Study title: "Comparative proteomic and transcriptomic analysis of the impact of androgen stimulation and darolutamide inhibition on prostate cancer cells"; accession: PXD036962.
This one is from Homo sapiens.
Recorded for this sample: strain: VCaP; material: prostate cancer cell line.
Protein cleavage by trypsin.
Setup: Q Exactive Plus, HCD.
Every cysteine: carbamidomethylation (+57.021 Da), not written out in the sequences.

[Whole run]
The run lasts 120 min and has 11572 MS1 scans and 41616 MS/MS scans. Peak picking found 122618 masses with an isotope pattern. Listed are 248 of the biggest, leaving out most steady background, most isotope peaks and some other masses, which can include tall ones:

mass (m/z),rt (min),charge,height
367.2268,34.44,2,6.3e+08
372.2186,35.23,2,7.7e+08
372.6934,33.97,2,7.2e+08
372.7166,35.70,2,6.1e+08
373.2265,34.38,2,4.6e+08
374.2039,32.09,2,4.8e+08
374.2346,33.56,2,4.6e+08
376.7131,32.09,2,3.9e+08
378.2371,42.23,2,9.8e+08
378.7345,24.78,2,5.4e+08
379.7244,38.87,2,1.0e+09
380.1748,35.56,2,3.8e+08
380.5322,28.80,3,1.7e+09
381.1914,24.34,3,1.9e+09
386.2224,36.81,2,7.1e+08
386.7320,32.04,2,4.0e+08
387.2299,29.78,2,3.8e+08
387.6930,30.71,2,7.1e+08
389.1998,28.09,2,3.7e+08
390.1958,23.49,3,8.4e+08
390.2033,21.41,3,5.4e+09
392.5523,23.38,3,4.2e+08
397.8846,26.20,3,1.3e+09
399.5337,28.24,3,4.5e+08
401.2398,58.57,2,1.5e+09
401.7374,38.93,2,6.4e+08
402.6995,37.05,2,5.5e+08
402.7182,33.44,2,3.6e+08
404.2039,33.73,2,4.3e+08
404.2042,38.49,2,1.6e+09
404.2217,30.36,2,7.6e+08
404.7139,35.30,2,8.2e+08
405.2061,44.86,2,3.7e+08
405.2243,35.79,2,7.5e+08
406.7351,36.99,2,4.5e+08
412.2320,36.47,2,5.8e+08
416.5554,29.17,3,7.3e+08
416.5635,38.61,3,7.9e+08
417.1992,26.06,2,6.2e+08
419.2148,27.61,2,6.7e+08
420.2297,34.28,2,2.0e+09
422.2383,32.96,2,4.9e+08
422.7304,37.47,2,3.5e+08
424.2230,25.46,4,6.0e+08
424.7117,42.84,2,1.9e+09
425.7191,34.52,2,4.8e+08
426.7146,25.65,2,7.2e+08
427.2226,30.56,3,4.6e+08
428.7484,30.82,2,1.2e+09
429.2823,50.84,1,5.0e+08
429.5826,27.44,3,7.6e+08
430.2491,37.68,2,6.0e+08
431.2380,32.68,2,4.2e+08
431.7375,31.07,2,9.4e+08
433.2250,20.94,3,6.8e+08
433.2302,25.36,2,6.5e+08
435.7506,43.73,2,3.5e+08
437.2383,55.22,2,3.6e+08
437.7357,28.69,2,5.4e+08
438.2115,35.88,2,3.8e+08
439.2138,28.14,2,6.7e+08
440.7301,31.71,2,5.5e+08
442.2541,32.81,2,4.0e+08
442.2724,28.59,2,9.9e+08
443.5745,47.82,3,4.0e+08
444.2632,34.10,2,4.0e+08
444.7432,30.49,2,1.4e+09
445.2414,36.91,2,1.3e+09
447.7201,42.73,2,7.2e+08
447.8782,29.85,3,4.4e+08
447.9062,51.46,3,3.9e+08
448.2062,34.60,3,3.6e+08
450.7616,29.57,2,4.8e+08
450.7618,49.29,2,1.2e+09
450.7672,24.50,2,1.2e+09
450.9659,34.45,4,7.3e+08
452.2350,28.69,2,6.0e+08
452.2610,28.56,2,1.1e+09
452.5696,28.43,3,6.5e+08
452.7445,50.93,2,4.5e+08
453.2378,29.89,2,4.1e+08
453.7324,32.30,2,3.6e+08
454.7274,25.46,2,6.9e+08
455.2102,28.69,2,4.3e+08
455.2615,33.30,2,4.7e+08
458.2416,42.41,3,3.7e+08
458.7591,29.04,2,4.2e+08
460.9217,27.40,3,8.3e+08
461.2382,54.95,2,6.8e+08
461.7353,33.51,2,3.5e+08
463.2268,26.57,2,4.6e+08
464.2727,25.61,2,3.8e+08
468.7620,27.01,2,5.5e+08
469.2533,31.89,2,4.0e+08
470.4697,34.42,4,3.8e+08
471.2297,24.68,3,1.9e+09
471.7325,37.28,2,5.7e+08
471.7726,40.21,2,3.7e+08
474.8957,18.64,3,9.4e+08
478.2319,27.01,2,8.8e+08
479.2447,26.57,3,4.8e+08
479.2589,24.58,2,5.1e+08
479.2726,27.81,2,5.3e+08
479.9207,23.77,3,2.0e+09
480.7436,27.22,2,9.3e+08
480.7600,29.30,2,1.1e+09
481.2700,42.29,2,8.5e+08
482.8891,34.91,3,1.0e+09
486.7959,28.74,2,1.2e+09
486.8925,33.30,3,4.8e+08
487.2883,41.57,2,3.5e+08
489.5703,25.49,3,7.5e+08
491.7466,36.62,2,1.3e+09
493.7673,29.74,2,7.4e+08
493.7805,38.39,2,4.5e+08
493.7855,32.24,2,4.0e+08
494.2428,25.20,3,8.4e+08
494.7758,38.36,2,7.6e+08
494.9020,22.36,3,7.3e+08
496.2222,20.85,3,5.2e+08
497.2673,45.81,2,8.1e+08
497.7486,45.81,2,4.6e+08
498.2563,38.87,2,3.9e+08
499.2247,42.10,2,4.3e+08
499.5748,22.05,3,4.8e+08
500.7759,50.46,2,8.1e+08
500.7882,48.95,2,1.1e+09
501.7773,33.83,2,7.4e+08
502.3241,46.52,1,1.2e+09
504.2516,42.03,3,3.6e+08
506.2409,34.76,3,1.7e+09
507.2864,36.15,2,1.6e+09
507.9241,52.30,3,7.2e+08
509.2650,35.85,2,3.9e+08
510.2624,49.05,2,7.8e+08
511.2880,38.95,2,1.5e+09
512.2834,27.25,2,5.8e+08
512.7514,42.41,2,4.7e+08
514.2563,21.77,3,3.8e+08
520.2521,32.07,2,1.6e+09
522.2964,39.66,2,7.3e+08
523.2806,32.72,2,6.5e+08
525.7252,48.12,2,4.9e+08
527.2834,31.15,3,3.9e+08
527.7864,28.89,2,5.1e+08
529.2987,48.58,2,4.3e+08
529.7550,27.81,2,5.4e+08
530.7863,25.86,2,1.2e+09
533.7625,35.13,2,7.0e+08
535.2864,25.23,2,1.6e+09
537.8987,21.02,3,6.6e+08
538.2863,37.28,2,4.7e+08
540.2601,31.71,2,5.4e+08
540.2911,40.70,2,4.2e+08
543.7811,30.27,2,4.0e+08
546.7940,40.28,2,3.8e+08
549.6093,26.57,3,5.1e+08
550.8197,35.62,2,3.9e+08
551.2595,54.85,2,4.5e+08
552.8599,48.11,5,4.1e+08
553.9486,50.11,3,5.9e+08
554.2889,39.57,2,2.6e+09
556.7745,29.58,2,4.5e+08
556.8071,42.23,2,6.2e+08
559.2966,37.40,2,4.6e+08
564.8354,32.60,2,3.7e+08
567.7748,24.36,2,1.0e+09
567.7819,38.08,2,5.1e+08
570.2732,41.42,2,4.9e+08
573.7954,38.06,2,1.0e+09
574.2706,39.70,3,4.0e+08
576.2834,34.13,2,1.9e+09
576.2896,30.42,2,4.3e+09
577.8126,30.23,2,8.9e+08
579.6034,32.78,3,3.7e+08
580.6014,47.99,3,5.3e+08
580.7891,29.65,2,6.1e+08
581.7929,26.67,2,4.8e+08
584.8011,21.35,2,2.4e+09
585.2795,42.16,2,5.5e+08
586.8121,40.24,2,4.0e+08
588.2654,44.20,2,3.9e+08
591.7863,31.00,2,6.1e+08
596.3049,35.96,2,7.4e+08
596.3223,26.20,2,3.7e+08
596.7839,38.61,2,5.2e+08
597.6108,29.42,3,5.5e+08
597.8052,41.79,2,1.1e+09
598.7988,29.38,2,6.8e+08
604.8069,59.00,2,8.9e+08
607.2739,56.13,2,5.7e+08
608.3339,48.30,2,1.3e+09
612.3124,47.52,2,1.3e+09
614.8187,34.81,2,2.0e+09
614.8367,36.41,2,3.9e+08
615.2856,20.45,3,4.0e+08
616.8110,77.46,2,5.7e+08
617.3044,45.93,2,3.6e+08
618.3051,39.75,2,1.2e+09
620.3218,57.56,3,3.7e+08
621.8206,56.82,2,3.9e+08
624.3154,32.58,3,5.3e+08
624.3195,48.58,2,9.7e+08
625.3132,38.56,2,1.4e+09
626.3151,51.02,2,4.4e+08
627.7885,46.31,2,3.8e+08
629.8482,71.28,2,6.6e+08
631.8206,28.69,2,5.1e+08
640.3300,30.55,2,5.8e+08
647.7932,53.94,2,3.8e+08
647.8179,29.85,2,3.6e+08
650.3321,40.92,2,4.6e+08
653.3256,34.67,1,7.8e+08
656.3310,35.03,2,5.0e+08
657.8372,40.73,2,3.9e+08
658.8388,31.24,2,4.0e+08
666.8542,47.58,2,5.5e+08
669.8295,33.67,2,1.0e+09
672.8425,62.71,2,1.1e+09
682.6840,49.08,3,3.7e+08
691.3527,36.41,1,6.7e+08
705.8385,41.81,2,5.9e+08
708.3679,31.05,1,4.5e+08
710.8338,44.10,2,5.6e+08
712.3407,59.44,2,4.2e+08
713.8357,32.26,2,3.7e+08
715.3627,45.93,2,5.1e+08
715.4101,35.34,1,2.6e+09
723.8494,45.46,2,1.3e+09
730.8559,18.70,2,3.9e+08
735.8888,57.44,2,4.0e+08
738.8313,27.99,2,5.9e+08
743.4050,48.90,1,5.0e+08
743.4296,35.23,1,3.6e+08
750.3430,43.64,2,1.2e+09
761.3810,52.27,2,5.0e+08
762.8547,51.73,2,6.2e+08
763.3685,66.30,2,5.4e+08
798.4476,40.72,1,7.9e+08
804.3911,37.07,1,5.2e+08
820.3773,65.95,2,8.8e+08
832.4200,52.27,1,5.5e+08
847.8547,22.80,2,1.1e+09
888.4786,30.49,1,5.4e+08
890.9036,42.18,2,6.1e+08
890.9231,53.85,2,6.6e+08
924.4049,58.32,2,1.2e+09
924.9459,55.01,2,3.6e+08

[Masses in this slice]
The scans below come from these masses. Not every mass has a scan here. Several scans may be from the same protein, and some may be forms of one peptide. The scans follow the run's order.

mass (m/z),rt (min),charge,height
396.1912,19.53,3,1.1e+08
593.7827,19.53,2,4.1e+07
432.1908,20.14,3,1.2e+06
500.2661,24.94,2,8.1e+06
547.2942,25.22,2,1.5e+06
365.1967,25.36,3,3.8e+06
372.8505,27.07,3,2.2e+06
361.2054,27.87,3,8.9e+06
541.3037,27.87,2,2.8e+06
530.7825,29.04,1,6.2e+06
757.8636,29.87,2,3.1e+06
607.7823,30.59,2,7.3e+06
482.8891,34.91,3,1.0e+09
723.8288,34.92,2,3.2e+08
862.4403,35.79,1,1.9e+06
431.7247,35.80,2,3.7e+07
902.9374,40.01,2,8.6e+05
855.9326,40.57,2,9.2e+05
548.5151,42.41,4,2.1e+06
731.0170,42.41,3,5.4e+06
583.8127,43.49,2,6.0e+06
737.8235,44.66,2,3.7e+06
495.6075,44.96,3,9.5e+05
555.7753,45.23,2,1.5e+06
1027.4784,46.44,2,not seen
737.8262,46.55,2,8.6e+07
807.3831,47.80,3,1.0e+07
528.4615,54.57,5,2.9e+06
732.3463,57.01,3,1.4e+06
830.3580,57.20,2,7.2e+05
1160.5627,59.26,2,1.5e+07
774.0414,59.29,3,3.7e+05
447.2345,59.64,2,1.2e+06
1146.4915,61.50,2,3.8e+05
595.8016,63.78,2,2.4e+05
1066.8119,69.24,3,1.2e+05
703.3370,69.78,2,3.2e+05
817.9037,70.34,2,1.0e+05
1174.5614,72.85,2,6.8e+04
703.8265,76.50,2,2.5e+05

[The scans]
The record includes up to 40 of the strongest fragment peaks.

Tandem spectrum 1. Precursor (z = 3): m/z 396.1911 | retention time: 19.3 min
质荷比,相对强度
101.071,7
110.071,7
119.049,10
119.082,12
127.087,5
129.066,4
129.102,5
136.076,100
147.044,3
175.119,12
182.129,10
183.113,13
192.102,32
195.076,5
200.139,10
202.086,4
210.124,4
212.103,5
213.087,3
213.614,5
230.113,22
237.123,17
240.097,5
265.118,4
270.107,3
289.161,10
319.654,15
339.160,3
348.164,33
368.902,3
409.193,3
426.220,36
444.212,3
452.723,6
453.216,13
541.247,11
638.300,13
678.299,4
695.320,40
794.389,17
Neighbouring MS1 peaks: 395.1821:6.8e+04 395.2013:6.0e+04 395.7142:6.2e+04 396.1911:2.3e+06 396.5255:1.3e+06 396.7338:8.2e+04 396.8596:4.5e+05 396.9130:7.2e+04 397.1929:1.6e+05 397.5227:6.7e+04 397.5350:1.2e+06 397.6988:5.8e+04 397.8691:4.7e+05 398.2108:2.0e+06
First choice: YTQVGPDHNR (high)
Protein: ATP-dependent RNA helicase A (DHX9, Q08211)
Ion assignments: {"101.071": "imm Q", "110.071": "imm H", "136.076": "imm Y", "175.119": "y1", "212.103": "internal TQ-H2O", "213.087": "internal PD", "213.614": "y3++", "230.113": "internal TQ", "237.123": "a2", "265.118": "b2", "270.107": "internal GPD", "289.161": "y2", "319.654": "y5++", "339.160": "y6-H2O++", "348.164": "y6++", "409.193": "y3-NH3", "426.220": "y3", "452.723": "y8-H2O++", "453.216": "y8-NH3++", "541.247": "y4", "638.300": "y5", "678.299": "y6-NH3", "695.320": "y6", "794.389": "y7"}

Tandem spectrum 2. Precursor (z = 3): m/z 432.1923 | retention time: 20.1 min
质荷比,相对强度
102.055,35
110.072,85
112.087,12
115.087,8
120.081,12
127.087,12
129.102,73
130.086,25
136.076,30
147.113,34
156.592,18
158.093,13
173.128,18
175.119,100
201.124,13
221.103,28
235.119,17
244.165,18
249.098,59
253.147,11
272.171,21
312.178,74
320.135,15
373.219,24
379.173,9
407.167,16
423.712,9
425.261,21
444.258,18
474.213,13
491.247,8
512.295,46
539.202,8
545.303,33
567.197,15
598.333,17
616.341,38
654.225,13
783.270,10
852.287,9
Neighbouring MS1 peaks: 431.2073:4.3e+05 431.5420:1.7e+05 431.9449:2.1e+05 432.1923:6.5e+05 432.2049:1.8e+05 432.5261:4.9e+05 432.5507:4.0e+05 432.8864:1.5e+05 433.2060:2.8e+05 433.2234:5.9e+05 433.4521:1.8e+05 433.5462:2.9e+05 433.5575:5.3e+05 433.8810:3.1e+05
First choice: (fo)-SGPHCSESIHR (fairly high)
Protein: Lysosomal Pro-X carboxypeptidase (PRCP, P42785)
Ion assignments: {"102.055": "imm E", "110.072": "imm H", "112.087": "imm R-NH3", "156.592": "y2++", "158.093": "y1-NH3", "173.128": "internal SI-CO", "175.119": "y1", "201.124": "internal SI", "235.119": "internal PH", "312.178": "y2", "379.173": "a4", "407.167": "b4", "425.261": "y3", "512.295": "y4", "539.202": "a5", "567.197": "b5", "654.225": "b6", "783.270": "b7", "852.287": "b8-H2O"}

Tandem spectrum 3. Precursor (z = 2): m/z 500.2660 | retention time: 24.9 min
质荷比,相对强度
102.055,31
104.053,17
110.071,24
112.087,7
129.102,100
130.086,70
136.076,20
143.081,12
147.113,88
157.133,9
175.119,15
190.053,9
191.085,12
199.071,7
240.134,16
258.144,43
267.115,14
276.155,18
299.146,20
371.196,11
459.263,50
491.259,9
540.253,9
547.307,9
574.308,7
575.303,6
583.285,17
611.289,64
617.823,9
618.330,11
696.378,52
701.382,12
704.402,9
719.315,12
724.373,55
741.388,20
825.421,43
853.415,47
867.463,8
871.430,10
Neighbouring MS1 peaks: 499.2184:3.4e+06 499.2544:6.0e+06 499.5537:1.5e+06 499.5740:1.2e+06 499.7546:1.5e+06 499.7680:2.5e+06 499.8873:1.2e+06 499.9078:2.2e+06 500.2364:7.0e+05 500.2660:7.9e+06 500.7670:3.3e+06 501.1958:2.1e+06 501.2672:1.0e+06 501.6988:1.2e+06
First choice: (fo)-NRPGSALEK (fairly high)
Protein: Cytochrome b-c1 complex subunit 1, mitochondrial (UQCRC1, P31930)
Ion assignments: {"102.055": "imm E", "112.087": "imm R-NH3", "129.102": "y1-H2O", "130.086": "y1-NH3", "147.113": "y1", "258.144": "y2-H2O", "276.155": "y2", "299.146": "b2", "491.259": "precursor-H2O++", "540.253": "b5", "547.307": "y5", "611.289": "b6", "696.378": "a7", "701.382": "y7", "724.373": "b7", "825.421": "a8", "853.415": "b8"}

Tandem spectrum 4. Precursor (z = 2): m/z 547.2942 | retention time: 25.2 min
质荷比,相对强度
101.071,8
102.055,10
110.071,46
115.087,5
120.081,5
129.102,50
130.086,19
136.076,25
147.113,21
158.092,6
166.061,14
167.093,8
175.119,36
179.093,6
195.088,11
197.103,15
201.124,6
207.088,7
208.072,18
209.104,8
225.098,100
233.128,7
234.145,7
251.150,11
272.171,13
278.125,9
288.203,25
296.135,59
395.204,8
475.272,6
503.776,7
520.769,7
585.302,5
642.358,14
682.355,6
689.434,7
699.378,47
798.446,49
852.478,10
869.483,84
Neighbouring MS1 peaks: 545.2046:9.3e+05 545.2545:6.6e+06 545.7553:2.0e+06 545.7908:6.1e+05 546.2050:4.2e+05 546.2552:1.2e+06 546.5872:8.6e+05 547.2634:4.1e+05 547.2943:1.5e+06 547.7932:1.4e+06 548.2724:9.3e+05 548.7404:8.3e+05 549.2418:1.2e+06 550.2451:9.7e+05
First choice: SHAVGPQEIR (high)
Protein: ATP-dependent DNA helicase DDX31 (DDX31, Q9H8H2)
Ion assignments: {"101.071": "imm Q", "102.055": "imm E", "110.071": "imm H", "158.092": "y1-NH3", "175.119": "y1", "197.103": "a2", "207.088": "b2-H2O", "209.104": "internal HA", "225.098": "b2", "278.125": "b3-H2O", "288.203": "y2", "296.135": "b3", "395.204": "b4", "503.776": "y9++", "642.358": "y5", "682.355": "y6-NH3", "699.378": "y6", "798.446": "y7", "869.483": "y8"}

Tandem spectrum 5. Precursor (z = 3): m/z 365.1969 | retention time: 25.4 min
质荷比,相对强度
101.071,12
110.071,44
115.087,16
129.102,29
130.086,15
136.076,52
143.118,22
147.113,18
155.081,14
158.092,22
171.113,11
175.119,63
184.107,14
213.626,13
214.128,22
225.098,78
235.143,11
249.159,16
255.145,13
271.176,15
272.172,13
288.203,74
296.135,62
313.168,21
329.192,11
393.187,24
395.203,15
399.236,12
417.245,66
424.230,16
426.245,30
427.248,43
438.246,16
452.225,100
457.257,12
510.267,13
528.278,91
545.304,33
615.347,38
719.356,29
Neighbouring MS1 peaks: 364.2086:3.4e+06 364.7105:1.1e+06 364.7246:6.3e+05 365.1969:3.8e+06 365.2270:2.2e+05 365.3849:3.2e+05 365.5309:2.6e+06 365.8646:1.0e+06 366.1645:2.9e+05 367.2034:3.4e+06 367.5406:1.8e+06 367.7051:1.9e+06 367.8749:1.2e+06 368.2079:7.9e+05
The same neutral mass as scan 4, at another charge and at about the same time. Shared peaks include scan 4's b2, b3, b4, y1 and y2.
First choice: SHAVGPQEIR (high)
Protein: ATP-dependent DNA helicase DDX31 (DDX31, Q9H8H2)
Ion assignments: {"101.071": "imm Q", "110.071": "imm H", "143.118": "internal AV-CO", "155.081": "internal GP", "158.092": "y1-NH3", "171.113": "internal AV", "175.119": "y1", "225.098": "b2", "271.176": "y2-NH3", "288.203": "y2", "296.135": "b3", "313.168": "y5-NH3++", "395.203": "b4", "399.236": "y3-H2O", "417.245": "y3", "424.230": "a5", "452.225": "b5", "528.278": "y4-NH3", "545.304": "y4"}

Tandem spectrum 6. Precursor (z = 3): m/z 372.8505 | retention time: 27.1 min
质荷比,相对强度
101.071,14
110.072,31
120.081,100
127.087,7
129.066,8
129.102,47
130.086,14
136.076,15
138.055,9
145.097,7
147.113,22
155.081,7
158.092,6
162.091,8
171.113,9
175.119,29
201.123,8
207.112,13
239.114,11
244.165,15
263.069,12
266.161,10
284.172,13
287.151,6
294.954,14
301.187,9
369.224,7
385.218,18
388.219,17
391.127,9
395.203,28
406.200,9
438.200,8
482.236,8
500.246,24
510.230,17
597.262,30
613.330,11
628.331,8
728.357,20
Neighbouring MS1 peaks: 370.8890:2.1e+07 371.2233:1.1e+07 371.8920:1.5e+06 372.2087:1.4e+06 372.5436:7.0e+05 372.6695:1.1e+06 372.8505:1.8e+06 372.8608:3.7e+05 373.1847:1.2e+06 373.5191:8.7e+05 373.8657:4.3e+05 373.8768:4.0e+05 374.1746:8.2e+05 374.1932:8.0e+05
First choice: LGAM(ox)DIDTHK (high)
Protein: WD repeat-containing protein 43 (WDR43, Q15061)
Ion assignments: {"110.072": "imm H", "129.102": "y1-H2O", "130.086": "y1-NH3", "147.113": "y1", "171.113": "b2", "266.161": "y2-H2O", "284.172": "y2", "385.218": "y3", "391.127": "internal GAM(ox)D", "406.200": "y7-CH4SO++", "438.200": "y7++", "482.236": "y4-H2O", "500.246": "y4", "613.330": "y5", "728.357": "y6"}

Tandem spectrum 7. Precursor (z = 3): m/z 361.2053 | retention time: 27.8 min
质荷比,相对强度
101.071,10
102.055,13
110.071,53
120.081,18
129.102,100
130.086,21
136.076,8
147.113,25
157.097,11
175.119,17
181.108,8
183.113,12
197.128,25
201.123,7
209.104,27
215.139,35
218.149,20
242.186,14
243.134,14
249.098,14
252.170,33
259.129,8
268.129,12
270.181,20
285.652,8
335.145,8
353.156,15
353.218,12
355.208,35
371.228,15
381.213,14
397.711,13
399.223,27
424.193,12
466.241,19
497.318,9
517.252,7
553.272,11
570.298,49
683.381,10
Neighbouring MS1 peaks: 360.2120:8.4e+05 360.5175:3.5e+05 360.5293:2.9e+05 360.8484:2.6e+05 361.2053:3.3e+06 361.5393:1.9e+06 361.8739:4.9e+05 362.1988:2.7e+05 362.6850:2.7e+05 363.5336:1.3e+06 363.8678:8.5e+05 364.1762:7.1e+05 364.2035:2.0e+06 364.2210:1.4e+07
First choice: (fo)-KIEISQHAK (fairly high)
Protein: Large ribosomal subunit protein eL43 (RPL37A, P61513)
Ion assignments: {"101.071": "imm Q", "102.055": "imm E", "110.071": "imm H", "129.102": "a1", "130.086": "y1-NH3", "147.113": "y1", "157.097": "b1", "181.108": "internal HA-CO", "201.123": "y2-NH3", "209.104": "internal HA", "215.139": "internal IE-CO", "218.149": "y2", "242.186": "a2", "243.134": "internal IE", "252.170": "b2-H2O", "270.181": "b2", "285.652": "y5++", "335.145": "internal SQH-H2O", "353.156": "internal SQH", "355.208": "y3", "371.228": "a3", "381.213": "b3-H2O", "397.711": "y7-H2O++", "399.223": "b3", "424.193": "internal SQHA", "466.241": "y4-NH3", "553.272": "y5-NH3", "570.298": "y5", "683.381": "y6"}

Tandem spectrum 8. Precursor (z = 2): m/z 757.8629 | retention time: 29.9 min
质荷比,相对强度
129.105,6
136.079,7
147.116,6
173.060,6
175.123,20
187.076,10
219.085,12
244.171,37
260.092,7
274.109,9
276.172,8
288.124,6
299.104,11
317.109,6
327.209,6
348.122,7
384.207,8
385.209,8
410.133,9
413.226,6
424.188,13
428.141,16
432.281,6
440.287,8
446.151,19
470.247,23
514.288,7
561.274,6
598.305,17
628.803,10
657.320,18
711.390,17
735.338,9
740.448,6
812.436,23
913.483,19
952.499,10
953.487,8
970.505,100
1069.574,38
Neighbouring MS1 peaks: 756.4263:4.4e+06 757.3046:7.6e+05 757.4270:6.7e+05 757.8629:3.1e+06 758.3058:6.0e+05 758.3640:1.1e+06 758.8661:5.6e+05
First choice: DGSGEVGTTLQGHTR (high)
Protein: GATOR2 complex protein WDR59 (WDR59, Q6PJI9)
Ion assignments: {"317.109": "b4", "413.226": "y3", "428.141": "b5-H2O", "446.151": "b5", "470.247": "y4", "598.305": "y5", "711.390": "y6", "812.436": "y7", "913.483": "y8", "952.499": "y9-H2O", "953.487": "y9-NH3", "970.505": "y9", "1069.574": "y10"}

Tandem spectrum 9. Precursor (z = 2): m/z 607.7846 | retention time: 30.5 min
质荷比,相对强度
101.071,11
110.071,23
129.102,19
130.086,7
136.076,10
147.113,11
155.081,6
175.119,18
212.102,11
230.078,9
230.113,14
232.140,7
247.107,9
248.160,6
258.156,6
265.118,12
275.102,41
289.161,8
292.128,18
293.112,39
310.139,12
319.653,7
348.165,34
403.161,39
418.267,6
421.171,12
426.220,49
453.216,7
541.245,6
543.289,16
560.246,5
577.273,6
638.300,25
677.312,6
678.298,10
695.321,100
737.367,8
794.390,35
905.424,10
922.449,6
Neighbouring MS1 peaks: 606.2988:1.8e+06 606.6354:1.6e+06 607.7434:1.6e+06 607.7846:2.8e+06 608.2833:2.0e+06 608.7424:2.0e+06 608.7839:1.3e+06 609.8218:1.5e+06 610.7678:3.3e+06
Compared with scan 1, the neutral mass is about 28.00 Da heavier. Shared peaks include scan 1's y2, y3, y4, y5, y5++, y6, y6++ and y7.
First choice: (fo)-YTQVGPDHNR (fairly high)
Protein: ATP-dependent RNA helicase A (DHX9, Q08211)
Ion assignments: {"101.071": "imm Q", "110.071": "imm H", "136.076": "imm Y", "155.081": "internal GP", "175.119": "y1", "212.102": "internal TQ-H2O", "230.113": "internal TQ", "265.118": "a2", "275.102": "b2-H2O", "289.161": "y2", "293.112": "b2", "319.653": "y5++", "348.165": "y6++", "403.161": "b3-H2O", "421.171": "b3", "426.220": "y3", "453.216": "y8-NH3++", "541.245": "y4", "638.300": "y5", "677.312": "y6-H2O", "678.298": "y6-NH3", "695.321": "y6", "794.390": "y7", "905.424": "y8-NH3", "922.449": "y8"}

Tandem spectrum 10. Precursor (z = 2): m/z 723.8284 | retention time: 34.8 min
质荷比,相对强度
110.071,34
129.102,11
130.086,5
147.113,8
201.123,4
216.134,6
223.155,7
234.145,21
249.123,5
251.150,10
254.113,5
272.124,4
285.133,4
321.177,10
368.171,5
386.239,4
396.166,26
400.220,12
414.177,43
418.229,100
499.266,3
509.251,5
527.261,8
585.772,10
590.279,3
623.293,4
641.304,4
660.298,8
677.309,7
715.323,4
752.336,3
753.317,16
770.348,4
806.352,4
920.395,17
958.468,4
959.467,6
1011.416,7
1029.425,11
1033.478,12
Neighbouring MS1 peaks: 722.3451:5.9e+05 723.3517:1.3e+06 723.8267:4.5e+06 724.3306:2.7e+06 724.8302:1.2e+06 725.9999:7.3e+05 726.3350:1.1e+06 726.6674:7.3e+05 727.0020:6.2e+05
First choice: EFHLNESGDPSSK (high)
Protein: Protein SET (SET, Q01105) (or a close relative)
Ion assignments: {"110.071": "imm H", "129.102": "y1-H2O", "130.086": "y1-NH3", "147.113": "y1", "216.134": "y2-H2O", "223.155": "internal HL-CO", "234.145": "y2", "249.123": "a2", "251.150": "internal HL", "254.113": "internal PSS-H2O", "272.124": "internal PSS", "285.133": "internal FH", "321.177": "y3", "396.166": "b3-H2O", "400.220": "y4-H2O", "414.177": "b3", "418.229": "y4", "499.266": "a4", "509.251": "b4-H2O", "527.261": "b4", "585.772": "y11++", "590.279": "y6", "623.293": "b5-H2O", "641.304": "b5", "677.309": "y7", "752.336": "b6-H2O", "753.317": "b6-NH3", "770.348": "b6", "806.352": "y8", "920.395": "y9", "1011.416": "b9-H2O", "1029.425": "b9", "1033.478": "y10"}

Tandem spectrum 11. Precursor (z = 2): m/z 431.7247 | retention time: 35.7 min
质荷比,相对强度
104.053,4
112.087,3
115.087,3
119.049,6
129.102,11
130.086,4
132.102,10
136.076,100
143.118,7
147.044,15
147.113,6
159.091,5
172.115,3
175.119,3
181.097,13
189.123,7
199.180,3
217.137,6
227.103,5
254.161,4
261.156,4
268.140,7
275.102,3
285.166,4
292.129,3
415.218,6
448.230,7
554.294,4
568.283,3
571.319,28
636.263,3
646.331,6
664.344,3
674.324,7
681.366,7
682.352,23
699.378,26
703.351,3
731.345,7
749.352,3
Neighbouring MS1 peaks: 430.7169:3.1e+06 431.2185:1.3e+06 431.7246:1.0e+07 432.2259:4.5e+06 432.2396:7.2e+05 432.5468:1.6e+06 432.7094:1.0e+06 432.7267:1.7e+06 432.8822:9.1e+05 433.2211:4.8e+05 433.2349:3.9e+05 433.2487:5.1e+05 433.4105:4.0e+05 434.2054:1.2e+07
First choice: YQRPEGL (high)
Protein: Probable cytosolic iron-sulfur protein assembly protein CIAO1 (CIAO1, O76071)
Ion assignments: {"112.087": "imm R-NH3", "132.102": "y1", "136.076": "imm Y", "189.123": "y2", "227.103": "internal PE", "254.161": "internal RP", "275.102": "b2-NH3", "285.166": "internal QR", "292.129": "b2", "415.218": "y4", "448.230": "b3", "554.294": "y5-NH3", "571.319": "y5", "646.331": "a5", "674.324": "b5", "681.366": "y6-H2O", "682.352": "y6-NH3", "699.378": "y6", "703.351": "a6", "731.345": "b6"}

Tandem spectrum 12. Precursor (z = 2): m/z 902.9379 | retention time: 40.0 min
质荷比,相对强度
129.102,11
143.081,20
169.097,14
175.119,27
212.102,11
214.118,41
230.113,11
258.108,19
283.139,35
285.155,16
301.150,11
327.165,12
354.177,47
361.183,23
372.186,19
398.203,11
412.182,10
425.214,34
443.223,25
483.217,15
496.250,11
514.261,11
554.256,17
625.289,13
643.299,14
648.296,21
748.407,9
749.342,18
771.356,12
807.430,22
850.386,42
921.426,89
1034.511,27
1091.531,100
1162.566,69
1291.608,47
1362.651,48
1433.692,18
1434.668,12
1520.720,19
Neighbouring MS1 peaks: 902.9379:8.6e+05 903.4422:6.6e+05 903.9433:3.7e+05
First choice: AAAASAAEAGIATTGTEGER (high)
Protein: a variant or close relative of 26S proteasome non-ATPase regulatory subunit 4 (PSMD4, P55036)
Ion assignments: {"143.081": "b2", "175.119": "y1", "212.102": "internal AAS-H2O", "214.118": "b3", "230.113": "internal AAS", "258.108": "internal EAG", "285.155": "b4", "301.150": "internal AAAS", "354.177": "b5-H2O", "361.183": "y3", "372.186": "b5", "425.214": "b6-H2O", "443.223": "b6", "496.250": "b7-H2O", "514.261": "b7", "625.289": "b8-H2O", "643.299": "b8", "648.296": "y6", "749.342": "y7", "771.356": "b10", "850.386": "y8", "921.426": "y9", "1034.511": "y10", "1091.531": "y11", "1162.566": "y12", "1291.608": "y13", "1362.651": "y14", "1433.692": "y15", "1520.720": "y16"}

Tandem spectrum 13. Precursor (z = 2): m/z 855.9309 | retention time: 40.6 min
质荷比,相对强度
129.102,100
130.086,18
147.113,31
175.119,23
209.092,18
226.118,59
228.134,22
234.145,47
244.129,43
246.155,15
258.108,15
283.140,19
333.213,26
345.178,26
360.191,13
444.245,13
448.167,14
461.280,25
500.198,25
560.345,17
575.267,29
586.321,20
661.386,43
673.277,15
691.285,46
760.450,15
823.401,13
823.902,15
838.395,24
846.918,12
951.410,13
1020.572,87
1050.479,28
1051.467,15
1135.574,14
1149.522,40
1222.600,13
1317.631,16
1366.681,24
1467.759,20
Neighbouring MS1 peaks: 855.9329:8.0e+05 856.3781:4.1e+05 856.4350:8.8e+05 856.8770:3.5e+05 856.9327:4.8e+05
First choice: DKTGSSDPYVTVQVSK (high)
Protein: Protein unc-13 homolog B (UNC13B, O14795)
Ion assignments: {"129.102": "y1-H2O", "130.086": "y1-NH3", "147.113": "y1", "226.118": "b2-H2O", "228.134": "internal VQ", "234.145": "y2", "244.129": "b2", "333.213": "y3", "345.178": "b3", "360.191": "internal PYV", "444.245": "y4-NH3", "461.280": "y4", "560.345": "y5", "661.386": "y6", "673.277": "b7-H2O", "691.285": "b7", "760.450": "y7", "846.918": "precursor-H2O++", "951.410": "b9", "1020.572": "y9", "1050.479": "b10", "1366.681": "y13", "1467.759": "y14"}

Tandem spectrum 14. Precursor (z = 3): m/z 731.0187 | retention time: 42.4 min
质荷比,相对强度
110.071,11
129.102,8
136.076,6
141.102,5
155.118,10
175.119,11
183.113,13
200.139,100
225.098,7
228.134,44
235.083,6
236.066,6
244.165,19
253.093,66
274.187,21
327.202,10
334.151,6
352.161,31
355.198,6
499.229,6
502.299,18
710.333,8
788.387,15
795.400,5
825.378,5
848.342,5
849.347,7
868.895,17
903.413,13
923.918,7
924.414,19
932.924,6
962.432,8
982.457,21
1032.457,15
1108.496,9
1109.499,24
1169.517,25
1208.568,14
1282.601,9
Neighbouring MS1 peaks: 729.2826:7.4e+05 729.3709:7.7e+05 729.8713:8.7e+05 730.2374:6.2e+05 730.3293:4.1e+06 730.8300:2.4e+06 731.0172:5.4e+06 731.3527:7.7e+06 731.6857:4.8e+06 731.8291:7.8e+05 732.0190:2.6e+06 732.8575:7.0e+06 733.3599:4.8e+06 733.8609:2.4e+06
First choice: NIVQSTEHLHEDNGDVEVR (high)
Protein: ATPase family AAA domain-containing protein 2 (ATAD2, Q6PL18)
Ion assignments: {"110.071": "imm H", "175.119": "y1", "200.139": "a2", "228.134": "b2", "274.187": "y2", "327.202": "b3", "502.299": "y4", "710.333": "y12++", "788.387": "y7", "825.378": "y14++", "868.895": "y15++", "903.413": "y8", "923.918": "y16-H2O++", "924.414": "y16-NH3++", "932.924": "y16++", "982.457": "y17++", "1032.457": "y9", "1169.517": "y10", "1282.601": "y11"}
Probably mixed in: DHVFLCEGEEPK (2+), giving y2 244.165, b2 253.093, b3 352.161, b4 499.229, y7 848.342, y9 1108.496

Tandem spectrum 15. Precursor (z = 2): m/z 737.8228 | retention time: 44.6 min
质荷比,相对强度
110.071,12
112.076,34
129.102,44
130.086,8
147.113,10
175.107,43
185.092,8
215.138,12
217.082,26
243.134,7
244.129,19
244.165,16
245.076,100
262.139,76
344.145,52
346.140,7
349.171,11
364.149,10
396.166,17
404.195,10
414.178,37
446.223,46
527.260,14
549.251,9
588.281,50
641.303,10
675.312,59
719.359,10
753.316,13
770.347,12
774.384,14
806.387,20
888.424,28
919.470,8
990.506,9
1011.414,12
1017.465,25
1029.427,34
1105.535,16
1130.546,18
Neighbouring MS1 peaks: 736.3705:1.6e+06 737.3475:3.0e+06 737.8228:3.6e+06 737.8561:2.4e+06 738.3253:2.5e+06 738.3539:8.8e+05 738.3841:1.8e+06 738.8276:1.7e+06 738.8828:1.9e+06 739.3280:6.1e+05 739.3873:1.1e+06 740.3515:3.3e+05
Against scan 10, this peptide measures about 27.99 Da heavier. Shared peaks include that scan's b3, b4, b5, b6, b9 and y1. Moved by the same mass: scan 10's y2 to 262.139, y3 to 349.171, y4 to 446.223.
First choice: EFHLNESGDPSS(fo)K (medium); EFHLNESGDPSSK(fo) (very low)
Positional isomers that this scan does not fully resolve.
Protein: Protein SET (SET, Q01105) (or a close relative)
Ion assignments (first sequence): {"110.071": "imm H", "129.102": "y1-H2O", "130.086": "y1-NH3", "147.113": "y1", "244.129": "y2-H2O", "262.139": "y2", "349.171": "y3", "396.166": "b3-H2O", "414.178": "b3", "446.223": "y4", "527.260": "b4", "641.303": "b5", "753.316": "b6-NH3", "770.347": "b6", "1011.414": "b9-H2O", "1029.427": "b9"}

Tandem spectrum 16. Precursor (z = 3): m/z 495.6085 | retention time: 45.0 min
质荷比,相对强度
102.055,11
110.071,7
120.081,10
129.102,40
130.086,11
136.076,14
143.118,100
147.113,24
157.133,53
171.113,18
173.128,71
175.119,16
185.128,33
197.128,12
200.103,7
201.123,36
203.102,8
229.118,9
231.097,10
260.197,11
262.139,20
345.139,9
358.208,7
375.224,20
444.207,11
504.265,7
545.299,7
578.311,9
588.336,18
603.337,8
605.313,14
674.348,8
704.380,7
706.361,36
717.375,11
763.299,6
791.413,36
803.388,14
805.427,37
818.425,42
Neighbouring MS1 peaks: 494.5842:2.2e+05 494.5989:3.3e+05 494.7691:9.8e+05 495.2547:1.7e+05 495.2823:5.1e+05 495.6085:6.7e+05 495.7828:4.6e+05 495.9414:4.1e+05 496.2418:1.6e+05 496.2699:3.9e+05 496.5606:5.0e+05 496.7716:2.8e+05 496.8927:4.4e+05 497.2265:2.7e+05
First choice: QIAQLKEELQER (fairly high)
Protein: Chondroitin sulfate N-acetylgalactosaminyltransferase 1 (CSGALNACT1, Q8TDX6)
Ion assignments: {"102.055": "imm E", "175.119": "y1", "545.299": "y4", "578.311": "y9-NH3++", "674.348": "y5", "803.388": "y6"}

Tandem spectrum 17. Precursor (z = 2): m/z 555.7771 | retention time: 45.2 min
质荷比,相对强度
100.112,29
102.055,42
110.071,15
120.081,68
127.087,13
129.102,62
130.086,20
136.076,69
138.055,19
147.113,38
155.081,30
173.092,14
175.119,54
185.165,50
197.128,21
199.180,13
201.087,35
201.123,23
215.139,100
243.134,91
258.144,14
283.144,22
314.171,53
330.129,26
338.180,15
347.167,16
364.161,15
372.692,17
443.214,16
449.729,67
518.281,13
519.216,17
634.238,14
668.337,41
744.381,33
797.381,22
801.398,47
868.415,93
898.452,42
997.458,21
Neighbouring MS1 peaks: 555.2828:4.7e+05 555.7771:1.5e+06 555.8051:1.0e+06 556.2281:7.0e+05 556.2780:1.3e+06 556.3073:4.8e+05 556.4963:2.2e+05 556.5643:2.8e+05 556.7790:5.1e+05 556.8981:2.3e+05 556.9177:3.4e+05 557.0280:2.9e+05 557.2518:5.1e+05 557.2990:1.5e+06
First choice: no reliable match

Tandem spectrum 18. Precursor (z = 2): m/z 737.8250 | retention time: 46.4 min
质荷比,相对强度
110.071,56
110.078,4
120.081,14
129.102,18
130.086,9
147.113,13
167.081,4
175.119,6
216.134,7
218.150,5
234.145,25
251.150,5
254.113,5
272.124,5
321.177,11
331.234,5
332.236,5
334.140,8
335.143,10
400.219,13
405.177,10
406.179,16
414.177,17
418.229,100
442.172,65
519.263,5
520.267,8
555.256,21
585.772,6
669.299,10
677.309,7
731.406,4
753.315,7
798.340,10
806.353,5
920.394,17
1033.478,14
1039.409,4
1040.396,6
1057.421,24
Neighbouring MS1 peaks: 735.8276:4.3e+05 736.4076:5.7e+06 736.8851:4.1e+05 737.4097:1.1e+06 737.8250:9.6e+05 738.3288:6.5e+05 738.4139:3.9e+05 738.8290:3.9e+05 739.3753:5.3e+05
Relative to scan 10, the neutral mass is about 27.99 Da heavier. The peaks in common include that scan's y2, y3, y4, y7, y8, y9, y10 and y11++. Shifted by that mass: scan 10's b3 to 442.172, b4 to 555.256, b5 to 669.299, b6 to 798.340, b9 to 1057.421.
First choice: (fo)-EFHLNESGDPSSK (fairly high)
Protein: Protein SET (SET, Q01105) (or a close relative)
Ion assignments: {"110.071": "imm H", "120.081": "imm F", "129.102": "y1-H2O", "130.086": "y1-NH3", "147.113": "y1", "216.134": "y2-H2O", "234.145": "y2", "251.150": "internal HL", "254.113": "internal PSS-H2O", "272.124": "internal PSS", "321.177": "y3", "400.219": "y4-H2O", "414.177": "a3", "418.229": "y4", "442.172": "b3", "555.256": "b4", "585.772": "y11++", "669.299": "b5", "677.309": "y7", "798.340": "b6", "806.353": "y8", "920.394": "y9", "1033.478": "y10", "1039.409": "b9-H2O", "1040.396": "b9-NH3", "1057.421": "b9"}

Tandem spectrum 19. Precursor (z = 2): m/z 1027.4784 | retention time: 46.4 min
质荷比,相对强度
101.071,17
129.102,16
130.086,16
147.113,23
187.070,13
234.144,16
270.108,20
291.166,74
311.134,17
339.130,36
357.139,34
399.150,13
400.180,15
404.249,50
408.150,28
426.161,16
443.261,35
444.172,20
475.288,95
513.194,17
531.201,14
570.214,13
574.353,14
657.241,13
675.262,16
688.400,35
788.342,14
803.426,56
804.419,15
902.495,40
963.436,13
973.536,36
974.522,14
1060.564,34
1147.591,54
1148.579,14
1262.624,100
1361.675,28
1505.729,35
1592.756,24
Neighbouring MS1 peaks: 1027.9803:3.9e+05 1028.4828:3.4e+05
First choice: EGTSSSGSVDSSAVDNVALGSK (high)
Protein: Zinc finger BED domain-containing protein 6 (ZBED6, P86452)
Ion assignments: {"129.102": "y1-H2O", "130.086": "y1-NH3", "147.113": "y1", "187.070": "b2", "234.144": "y2", "270.108": "b3-H2O", "291.166": "y3", "357.139": "b4-H2O", "400.180": "internal AVDN", "404.249": "y4", "444.172": "b5-H2O", "475.288": "y5", "531.201": "b6-H2O", "574.353": "y6", "675.262": "b8-H2O", "688.400": "y7", "803.426": "y8", "902.495": "y9", "973.536": "y10", "1060.564": "y11", "1147.591": "y12", "1262.624": "y13", "1361.675": "y14", "1505.729": "y16", "1592.756": "y17"}

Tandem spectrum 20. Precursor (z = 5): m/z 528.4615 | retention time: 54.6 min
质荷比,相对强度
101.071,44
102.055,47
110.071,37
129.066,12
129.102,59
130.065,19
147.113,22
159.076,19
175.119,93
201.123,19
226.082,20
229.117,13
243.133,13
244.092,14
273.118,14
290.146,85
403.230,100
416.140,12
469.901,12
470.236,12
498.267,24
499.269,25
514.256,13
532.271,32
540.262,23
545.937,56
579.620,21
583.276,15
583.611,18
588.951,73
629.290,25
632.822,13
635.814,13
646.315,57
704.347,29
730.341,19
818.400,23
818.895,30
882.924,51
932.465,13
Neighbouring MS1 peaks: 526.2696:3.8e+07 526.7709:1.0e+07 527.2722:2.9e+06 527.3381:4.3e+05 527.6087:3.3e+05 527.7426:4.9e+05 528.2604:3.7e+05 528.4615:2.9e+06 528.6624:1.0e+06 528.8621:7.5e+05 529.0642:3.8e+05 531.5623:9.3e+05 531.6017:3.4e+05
First choice: KGEKEQQEAIEHIDEVQNEIDR with an M+1 precursor (fairly high)
Protein: Protein SET (SET, Q01105) (or a close relative)
Ion assignments: {"101.071": "imm Q", "102.055": "imm E", "110.071": "imm H", "175.119": "y1", "201.123": "internal ID-CO", "226.082": "internal NE-H2O", "229.117": "internal ID", "243.133": "internal IE", "244.092": "internal NE", "273.118": "y2-NH3", "290.146": "y2", "403.230": "y3", "469.901": "b12+++", "470.236": "b12+++ isotope", "514.256": "y4-H2O", "532.271": "y4", "545.937": "b14+++", "588.951": "b15+++", "629.290": "y5-NH3", "635.814": "b11++", "646.315": "y5", "704.347": "b12++", "818.400": "b14++", "818.895": "b14++ isotope", "882.924": "b15++", "932.465": "b16++"}

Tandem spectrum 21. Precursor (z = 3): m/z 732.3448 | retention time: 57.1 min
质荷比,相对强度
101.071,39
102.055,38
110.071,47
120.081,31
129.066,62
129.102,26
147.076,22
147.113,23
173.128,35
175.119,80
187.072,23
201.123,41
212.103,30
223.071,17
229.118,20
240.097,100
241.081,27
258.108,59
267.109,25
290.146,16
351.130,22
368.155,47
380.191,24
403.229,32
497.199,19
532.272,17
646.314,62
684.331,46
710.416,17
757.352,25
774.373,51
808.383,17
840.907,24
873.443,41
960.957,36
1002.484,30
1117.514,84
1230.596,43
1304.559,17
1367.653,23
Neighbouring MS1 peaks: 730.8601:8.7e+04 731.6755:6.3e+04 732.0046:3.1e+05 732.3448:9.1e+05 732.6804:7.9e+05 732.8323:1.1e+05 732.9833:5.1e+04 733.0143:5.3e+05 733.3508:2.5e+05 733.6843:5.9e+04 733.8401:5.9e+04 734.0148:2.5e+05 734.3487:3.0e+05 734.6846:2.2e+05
First choice: EQQEAIEHIDEVQNEIDR (high)
Protein: Protein SET (SET, Q01105) (or a close relative)
Ion assignments: {"101.071": "imm Q", "102.055": "a1", "110.071": "imm H", "175.119": "y1", "201.123": "internal ID-CO", "229.118": "internal ID", "240.097": "b2-H2O", "241.081": "b2-NH3", "258.108": "b2", "267.109": "internal EH", "290.146": "y2", "368.155": "b3-H2O", "380.191": "internal IEH", "403.229": "y3", "497.199": "b4-H2O", "532.272": "y4", "646.314": "y5", "684.331": "y11++", "757.352": "y6-NH3", "774.373": "y6", "840.907": "y14++", "873.443": "y7", "960.957": "y16-NH3++", "1002.484": "y8", "1117.514": "y9", "1230.596": "y10", "1367.653": "y11"}

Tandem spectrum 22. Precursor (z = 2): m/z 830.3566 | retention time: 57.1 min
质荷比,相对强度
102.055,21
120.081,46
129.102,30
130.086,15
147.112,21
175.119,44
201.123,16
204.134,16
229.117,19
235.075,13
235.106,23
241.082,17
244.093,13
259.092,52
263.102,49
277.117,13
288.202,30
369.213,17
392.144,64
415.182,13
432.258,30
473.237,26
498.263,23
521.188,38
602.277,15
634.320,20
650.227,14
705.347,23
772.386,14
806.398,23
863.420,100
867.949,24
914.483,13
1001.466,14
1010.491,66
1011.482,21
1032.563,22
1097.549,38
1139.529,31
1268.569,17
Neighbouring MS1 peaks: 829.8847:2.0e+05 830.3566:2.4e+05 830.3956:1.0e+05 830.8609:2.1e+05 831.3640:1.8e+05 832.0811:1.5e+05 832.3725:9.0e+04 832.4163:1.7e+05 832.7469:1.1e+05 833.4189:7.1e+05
First choice: (fo)-SFEEEFGTASDKER (fairly high)
Protein: Crooked neck-like protein 1 (CRNKL1, Q9BZJ0)
Ion assignments: {"102.055": "imm E", "120.081": "imm F", "175.119": "y1", "235.106": "a2", "241.082": "internal EE-H2O", "259.092": "internal EE", "263.102": "b2", "277.117": "internal FE", "392.144": "b3", "432.258": "y3", "521.188": "b4", "634.320": "y5", "650.227": "b5", "705.347": "y6", "806.398": "y7", "863.420": "y8", "1010.491": "y9", "1139.529": "y10", "1268.569": "y11"}

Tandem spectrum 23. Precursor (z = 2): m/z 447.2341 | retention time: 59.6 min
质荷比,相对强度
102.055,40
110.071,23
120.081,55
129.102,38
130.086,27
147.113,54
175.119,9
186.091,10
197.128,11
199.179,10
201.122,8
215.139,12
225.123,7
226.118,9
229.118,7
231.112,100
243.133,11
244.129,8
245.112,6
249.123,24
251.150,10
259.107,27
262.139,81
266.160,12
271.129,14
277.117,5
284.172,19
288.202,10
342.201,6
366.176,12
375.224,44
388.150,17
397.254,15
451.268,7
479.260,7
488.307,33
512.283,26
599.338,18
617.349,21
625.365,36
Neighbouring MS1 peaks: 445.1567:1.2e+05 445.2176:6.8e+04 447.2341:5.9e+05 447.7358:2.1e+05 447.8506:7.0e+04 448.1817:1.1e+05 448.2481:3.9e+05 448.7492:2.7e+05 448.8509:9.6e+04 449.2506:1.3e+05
First choice: EFELLDK (high)
Protein: DNA excision repair protein ERCC-5 (ERCC5, P28715)
Ion assignments: {"102.055": "a1", "120.081": "imm F", "129.102": "y1-H2O", "130.086": "y1-NH3", "147.113": "y1", "201.122": "internal LD-CO", "215.139": "internal EL-CO", "225.123": "internal EL-H2O", "229.118": "internal LD", "243.133": "internal EL", "244.129": "y2-H2O", "245.112": "y2-NH3", "249.123": "a2", "259.107": "b2-H2O", "262.139": "y2", "277.117": "b2", "342.201": "internal LLD", "375.224": "y3", "388.150": "b3-H2O", "488.307": "y4", "599.338": "y5-H2O", "617.349": "y5"}

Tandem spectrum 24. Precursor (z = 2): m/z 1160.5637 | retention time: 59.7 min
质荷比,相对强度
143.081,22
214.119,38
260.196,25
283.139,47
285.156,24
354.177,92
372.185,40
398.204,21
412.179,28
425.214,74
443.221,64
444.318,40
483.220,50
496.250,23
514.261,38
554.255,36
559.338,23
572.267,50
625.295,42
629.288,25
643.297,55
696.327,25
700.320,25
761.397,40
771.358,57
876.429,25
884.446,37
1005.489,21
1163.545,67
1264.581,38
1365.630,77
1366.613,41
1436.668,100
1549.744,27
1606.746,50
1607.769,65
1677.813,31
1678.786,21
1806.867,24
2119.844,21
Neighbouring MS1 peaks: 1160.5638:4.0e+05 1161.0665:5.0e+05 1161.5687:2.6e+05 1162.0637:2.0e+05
First choice: AAAASAAEAGIATTGTEDSDDALLK (high)
Protein: 26S proteasome non-ATPase regulatory subunit 4 (PSMD4, P55036) (or a close relative)
Ion assignments: {"143.081": "b2", "214.119": "b3", "260.196": "y2", "285.156": "b4", "354.177": "b5-H2O", "372.185": "b5", "425.214": "b6-H2O", "443.221": "b6", "444.318": "y4", "496.250": "b7-H2O", "514.261": "b7", "559.338": "y5", "625.295": "b8-H2O", "643.297": "b8", "696.327": "b9-H2O", "761.397": "y7", "771.358": "b10", "876.429": "y8", "884.446": "b11", "1005.489": "y9", "1163.545": "y11", "1264.581": "y12", "1365.630": "y13", "1436.668": "y14", "1549.744": "y15", "1677.813": "y17", "1806.867": "y18"}

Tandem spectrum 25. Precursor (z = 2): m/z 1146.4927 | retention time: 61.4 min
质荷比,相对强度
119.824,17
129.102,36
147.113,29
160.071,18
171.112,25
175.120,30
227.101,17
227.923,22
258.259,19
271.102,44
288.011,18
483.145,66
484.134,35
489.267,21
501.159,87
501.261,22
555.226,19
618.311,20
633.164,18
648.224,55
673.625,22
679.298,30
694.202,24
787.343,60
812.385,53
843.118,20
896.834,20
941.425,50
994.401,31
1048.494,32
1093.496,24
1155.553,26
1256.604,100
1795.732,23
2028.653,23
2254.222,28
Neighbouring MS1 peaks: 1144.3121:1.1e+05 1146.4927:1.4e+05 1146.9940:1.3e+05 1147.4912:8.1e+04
First choice: (fo)-NQDDFECVTTLEGHENEVK (fairly high)
Protein: Probable cytosolic iron-sulfur protein assembly protein CIAO1 (CIAO1, O76071)
Ion assignments: {"129.102": "y1-H2O", "147.113": "y1", "271.102": "b2", "483.145": "b4-H2O", "484.134": "b4-NH3", "489.267": "y4", "501.159": "b4", "618.311": "y5", "648.224": "b5", "812.385": "y7", "941.425": "y8", "1155.553": "y10", "1256.604": "y11"}

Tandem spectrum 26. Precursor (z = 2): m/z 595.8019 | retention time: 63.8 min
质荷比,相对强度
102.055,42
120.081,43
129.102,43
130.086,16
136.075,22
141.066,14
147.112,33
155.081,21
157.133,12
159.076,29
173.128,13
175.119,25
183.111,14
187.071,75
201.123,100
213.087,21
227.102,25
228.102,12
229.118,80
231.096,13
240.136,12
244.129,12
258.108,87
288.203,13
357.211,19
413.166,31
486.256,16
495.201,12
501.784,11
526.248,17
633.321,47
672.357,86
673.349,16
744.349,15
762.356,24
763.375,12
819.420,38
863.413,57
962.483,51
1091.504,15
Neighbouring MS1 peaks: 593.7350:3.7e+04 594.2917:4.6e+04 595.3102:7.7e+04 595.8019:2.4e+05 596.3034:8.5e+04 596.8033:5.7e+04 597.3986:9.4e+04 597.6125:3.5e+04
First choice: VEVTEFED(-h2o)IK (fairly high)
Protein: Protein SET (SET, Q01105) (or a close relative)
Ion assignments: {"102.055": "imm E", "120.081": "imm F", "129.102": "y1-H2O", "130.086": "y1-NH3", "147.112": "y1", "201.123": "a2", "213.087": "internal TE-H2O", "229.118": "b2", "231.096": "internal TE", "357.211": "y3", "486.256": "y4", "633.321": "y5", "744.349": "y6-H2O", "762.356": "y6", "863.413": "y7", "962.483": "y8"}

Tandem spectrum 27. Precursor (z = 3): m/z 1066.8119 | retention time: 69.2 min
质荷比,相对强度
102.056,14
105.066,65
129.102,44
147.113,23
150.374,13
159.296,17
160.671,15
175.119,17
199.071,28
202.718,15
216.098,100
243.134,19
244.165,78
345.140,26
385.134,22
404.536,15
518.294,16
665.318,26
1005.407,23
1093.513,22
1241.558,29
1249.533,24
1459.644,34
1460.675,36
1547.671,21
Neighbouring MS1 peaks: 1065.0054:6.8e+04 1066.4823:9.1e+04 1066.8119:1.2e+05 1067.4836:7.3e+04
First choice: SQEGESVTEDISFLESPNPEN(deam)KDYEEPK (low); SQEGESVTEDISFLESPN(deam)PENKDYEEPK (very low)
Positional isomers that this scan does not fully resolve.
Protein: Protein sel-1 homolog 1 (SEL1L, Q9UBV2)
Ion assignments (first sequence): {"102.056": "imm E", "129.102": "y1-H2O", "147.113": "y1", "199.071": "b2-NH3", "216.098": "b2", "243.134": "internal LE", "244.165": "y2", "345.140": "b3", "385.134": "b4-NH3", "665.318": "y5", "1241.558": "y21++", "1547.671": "y13"}

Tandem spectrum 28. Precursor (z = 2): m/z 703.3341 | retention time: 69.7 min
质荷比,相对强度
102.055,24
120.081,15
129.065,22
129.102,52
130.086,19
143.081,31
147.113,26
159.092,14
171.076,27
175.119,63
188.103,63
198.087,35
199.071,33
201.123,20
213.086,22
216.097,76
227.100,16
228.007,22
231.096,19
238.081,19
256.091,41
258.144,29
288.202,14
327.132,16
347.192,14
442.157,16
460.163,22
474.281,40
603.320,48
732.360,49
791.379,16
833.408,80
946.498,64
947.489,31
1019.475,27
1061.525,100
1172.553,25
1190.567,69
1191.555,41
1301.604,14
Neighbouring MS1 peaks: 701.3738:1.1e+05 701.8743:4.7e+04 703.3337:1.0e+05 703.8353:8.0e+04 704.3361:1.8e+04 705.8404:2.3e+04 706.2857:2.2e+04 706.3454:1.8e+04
First choice: NTEDLTEEWLR (high)
Protein: Glia maturation factor beta (GMFB, P60983)
Ion assignments: {"102.055": "imm E", "159.092": "imm W", "175.119": "y1", "188.103": "a2", "198.087": "b2-H2O", "199.071": "b2-NH3", "213.086": "internal TE-H2O", "216.097": "b2", "231.096": "internal TE", "288.202": "y2", "327.132": "b3-H2O", "442.157": "b4-H2O", "460.163": "b4", "474.281": "y3", "603.320": "y4", "732.360": "y5", "833.408": "y6", "946.498": "y7", "1061.525": "y8", "1172.553": "y9-H2O", "1190.567": "y9"}

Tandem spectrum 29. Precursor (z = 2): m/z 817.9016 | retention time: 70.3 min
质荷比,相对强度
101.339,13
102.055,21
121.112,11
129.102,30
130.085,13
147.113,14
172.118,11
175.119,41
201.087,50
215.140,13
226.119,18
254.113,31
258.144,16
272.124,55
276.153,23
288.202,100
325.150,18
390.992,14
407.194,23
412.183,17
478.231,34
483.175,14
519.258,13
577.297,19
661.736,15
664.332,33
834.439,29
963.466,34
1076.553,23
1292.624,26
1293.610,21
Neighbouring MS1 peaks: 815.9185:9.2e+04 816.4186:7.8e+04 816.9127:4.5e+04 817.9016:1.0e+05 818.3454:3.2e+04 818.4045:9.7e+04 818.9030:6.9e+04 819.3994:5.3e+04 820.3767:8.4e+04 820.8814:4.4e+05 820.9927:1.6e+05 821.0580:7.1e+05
First choice: EAAASEIEAVSVAMEK (high)
Protein: DNA excision repair protein ERCC-5 (ERCC5, P28715)
Ion assignments: {"102.055": "a1", "129.102": "y1-H2O", "130.085": "y1-NH3", "147.113": "y1", "201.087": "b2", "254.113": "b3-H2O", "258.144": "y2-H2O", "272.124": "b3", "276.153": "y2", "325.150": "b4-H2O", "407.194": "y3", "412.183": "b5-H2O", "478.231": "y4", "577.297": "y5", "664.332": "y6", "834.439": "y8", "963.466": "y9", "1076.553": "y10", "1292.624": "y12"}

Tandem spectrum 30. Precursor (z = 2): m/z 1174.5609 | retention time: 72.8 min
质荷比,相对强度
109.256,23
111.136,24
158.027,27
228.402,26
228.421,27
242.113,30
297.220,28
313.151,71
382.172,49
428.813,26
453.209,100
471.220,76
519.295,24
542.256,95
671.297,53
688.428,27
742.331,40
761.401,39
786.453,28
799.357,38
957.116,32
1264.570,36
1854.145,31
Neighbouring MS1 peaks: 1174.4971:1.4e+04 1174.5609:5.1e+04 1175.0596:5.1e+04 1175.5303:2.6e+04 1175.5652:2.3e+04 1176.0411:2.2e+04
First choice: (fo)-AAAASAAEAGIATTGTEDSDDALLK (low)
Protein: 26S proteasome non-ATPase regulatory subunit 4 (PSMD4, P55036) (or a close relative), if the peptide is right
Ion assignments: {"242.113": "b3", "313.151": "b4", "382.172": "b5-H2O", "453.209": "b6-H2O", "471.220": "b6", "542.256": "b7", "671.297": "b8", "742.331": "b9", "761.401": "y7", "799.357": "b10", "1264.570": "y12"}

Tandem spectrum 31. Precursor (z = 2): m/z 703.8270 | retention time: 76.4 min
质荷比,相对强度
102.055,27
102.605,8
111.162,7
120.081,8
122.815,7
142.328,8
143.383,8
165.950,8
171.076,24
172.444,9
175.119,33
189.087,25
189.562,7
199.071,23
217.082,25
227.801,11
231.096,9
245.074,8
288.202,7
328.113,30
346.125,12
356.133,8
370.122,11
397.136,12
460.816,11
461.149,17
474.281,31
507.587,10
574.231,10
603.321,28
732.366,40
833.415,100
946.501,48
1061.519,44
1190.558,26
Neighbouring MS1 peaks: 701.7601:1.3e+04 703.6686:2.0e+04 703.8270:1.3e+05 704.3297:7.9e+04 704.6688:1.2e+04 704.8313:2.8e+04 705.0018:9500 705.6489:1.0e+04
Against scan 28, the neutral mass is about 0.99 Da heavier. Recurring here: scan 28's y2, y3, y4, y5, y6, y7, y8 and y9. Moved by the same mass: that scan's b2 to 217.082, b4 to 461.149.
First choice: N(deam)TEDLTEEWLR (high)
Protein: Glia maturation factor beta (GMFB, P60983)
Ion assignments: {"102.055": "imm E", "175.119": "y1", "189.087": "a2", "199.071": "b2-H2O", "217.082": "b2", "231.096": "internal TE", "245.074": "internal ED", "288.202": "y2", "328.113": "b3-H2O", "346.125": "b3", "461.149": "b4", "474.281": "y3", "574.231": "b5", "603.321": "y4", "732.366": "y5", "833.415": "y6", "946.501": "y7", "1061.519": "y8", "1190.558": "y9"}

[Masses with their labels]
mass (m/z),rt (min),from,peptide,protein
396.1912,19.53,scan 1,YTQVGPDHNR,DHX9
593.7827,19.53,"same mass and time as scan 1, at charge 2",YTQVGPDHNR,DHX9
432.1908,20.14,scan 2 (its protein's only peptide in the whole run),(fo)-SGPHCSESIHR,PRCP (rests on one peptide)
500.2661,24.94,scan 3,(fo)-NRPGSALEK,UQCRC1
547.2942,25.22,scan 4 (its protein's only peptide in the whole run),SHAVGPQEIR,DDX31 (rests on one peptide)
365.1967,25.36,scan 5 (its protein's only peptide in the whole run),SHAVGPQEIR,DDX31 (rests on one peptide)
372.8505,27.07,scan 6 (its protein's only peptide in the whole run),LGAM(ox)DIDTHK,WDR43 (rests on one peptide)
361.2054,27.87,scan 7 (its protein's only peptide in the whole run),(fo)-KIEISQHAK,RPL37A (rests on one peptide)
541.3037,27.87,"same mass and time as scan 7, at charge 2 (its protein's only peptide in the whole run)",(fo)-KIEISQHAK,RPL37A (rests on one peptide)
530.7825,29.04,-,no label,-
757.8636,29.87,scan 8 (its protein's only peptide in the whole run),DGSGEVGTTLQGHTR,WDR59 (rests on one peptide)
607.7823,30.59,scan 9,(fo)-YTQVGPDHNR,DHX9
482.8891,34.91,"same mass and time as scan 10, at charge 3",EFHLNESGDPSSK,SET (or a close relative)
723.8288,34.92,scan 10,EFHLNESGDPSSK,SET (or a close relative)
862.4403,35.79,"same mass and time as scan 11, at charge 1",YQRPEGL,CIAO1
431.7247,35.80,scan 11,YQRPEGL,CIAO1
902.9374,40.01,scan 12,AAAASAAEAGIATTGTEGER,a variant or close relative of PSMD4
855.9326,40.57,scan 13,DKTGSSDPYVTVQVSK,UNC13B
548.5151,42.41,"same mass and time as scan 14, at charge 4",NIVQSTEHLHEDNGDVEVR,ATAD2
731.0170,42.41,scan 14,NIVQSTEHLHEDNGDVEVR,ATAD2
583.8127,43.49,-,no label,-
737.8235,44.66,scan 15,EFHLNESGDPSS(fo)K (site uncertain),SET (or a close relative)
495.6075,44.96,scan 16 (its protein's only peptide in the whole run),QIAQLKEELQER,CSGALNACT1 (rests on one peptide)
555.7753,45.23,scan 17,no label,-
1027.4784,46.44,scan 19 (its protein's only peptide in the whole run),EGTSSSGSVDSSAVDNVALGSK,ZBED6 (rests on one peptide)
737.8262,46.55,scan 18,(fo)-EFHLNESGDPSSK,SET (or a close relative)
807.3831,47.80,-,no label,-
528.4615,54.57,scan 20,KGEKEQQEAIEHIDEVQNEIDR with an M+1 precursor,SET (or a close relative)
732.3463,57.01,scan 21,EQQEAIEHIDEVQNEIDR,SET (or a close relative)
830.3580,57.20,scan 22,(fo)-SFEEEFGTASDKER,CRNKL1
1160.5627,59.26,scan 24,AAAASAAEAGIATTGTEDSDDALLK,PSMD4 (or a close relative)
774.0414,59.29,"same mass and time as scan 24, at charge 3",AAAASAAEAGIATTGTEDSDDALLK,PSMD4 (or a close relative)
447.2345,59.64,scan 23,EFELLDK,ERCC5
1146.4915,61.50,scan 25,(fo)-NQDDFECVTTLEGHENEVK,CIAO1
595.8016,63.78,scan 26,VEVTEFED(-h2o)IK,SET (or a close relative)
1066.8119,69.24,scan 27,SQEGESVTEDISFLESPNPEN(deam)KDYEEPK (site uncertain),SEL1L
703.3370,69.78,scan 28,NTEDLTEEWLR,GMFB
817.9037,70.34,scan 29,EAAASEIEAVSVAMEK,ERCC5
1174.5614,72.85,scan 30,(fo)-AAAASAAEAGIATTGTEDSDDALLK (only a guess),"PSMD4 (or a close relative), if the peptide is right"
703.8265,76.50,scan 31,N(deam)TEDLTEEWLR,GMFB

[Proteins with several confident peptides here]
- Scans 10, 15, 18, 20, 21 and 26: 4 peptides of Protein SET (SET, Q01105). These scans cover residues 36-57, 123-132 and 155-167 of its 290 residues. Each could also come from a close relative.
- Scans 11 and 25: 2 peptides of Probable cytosolic iron-sulfur protein assembly protein CIAO1 (CIAO1, O76071). These scans cover residues 91-109 and 333-339 of its 339 residues.
- Scans 12 and 24: 2 peptides of 26S proteasome non-ATPase regulatory subunit 4 (PSMD4, P55036) or of its close relatives. Scan 30 may belong here too.
- Scans 23 and 29: 2 peptides of DNA excision repair protein ERCC-5 (ERCC5, P28715). These scans cover residues 1028-1050 of its 1186 residues.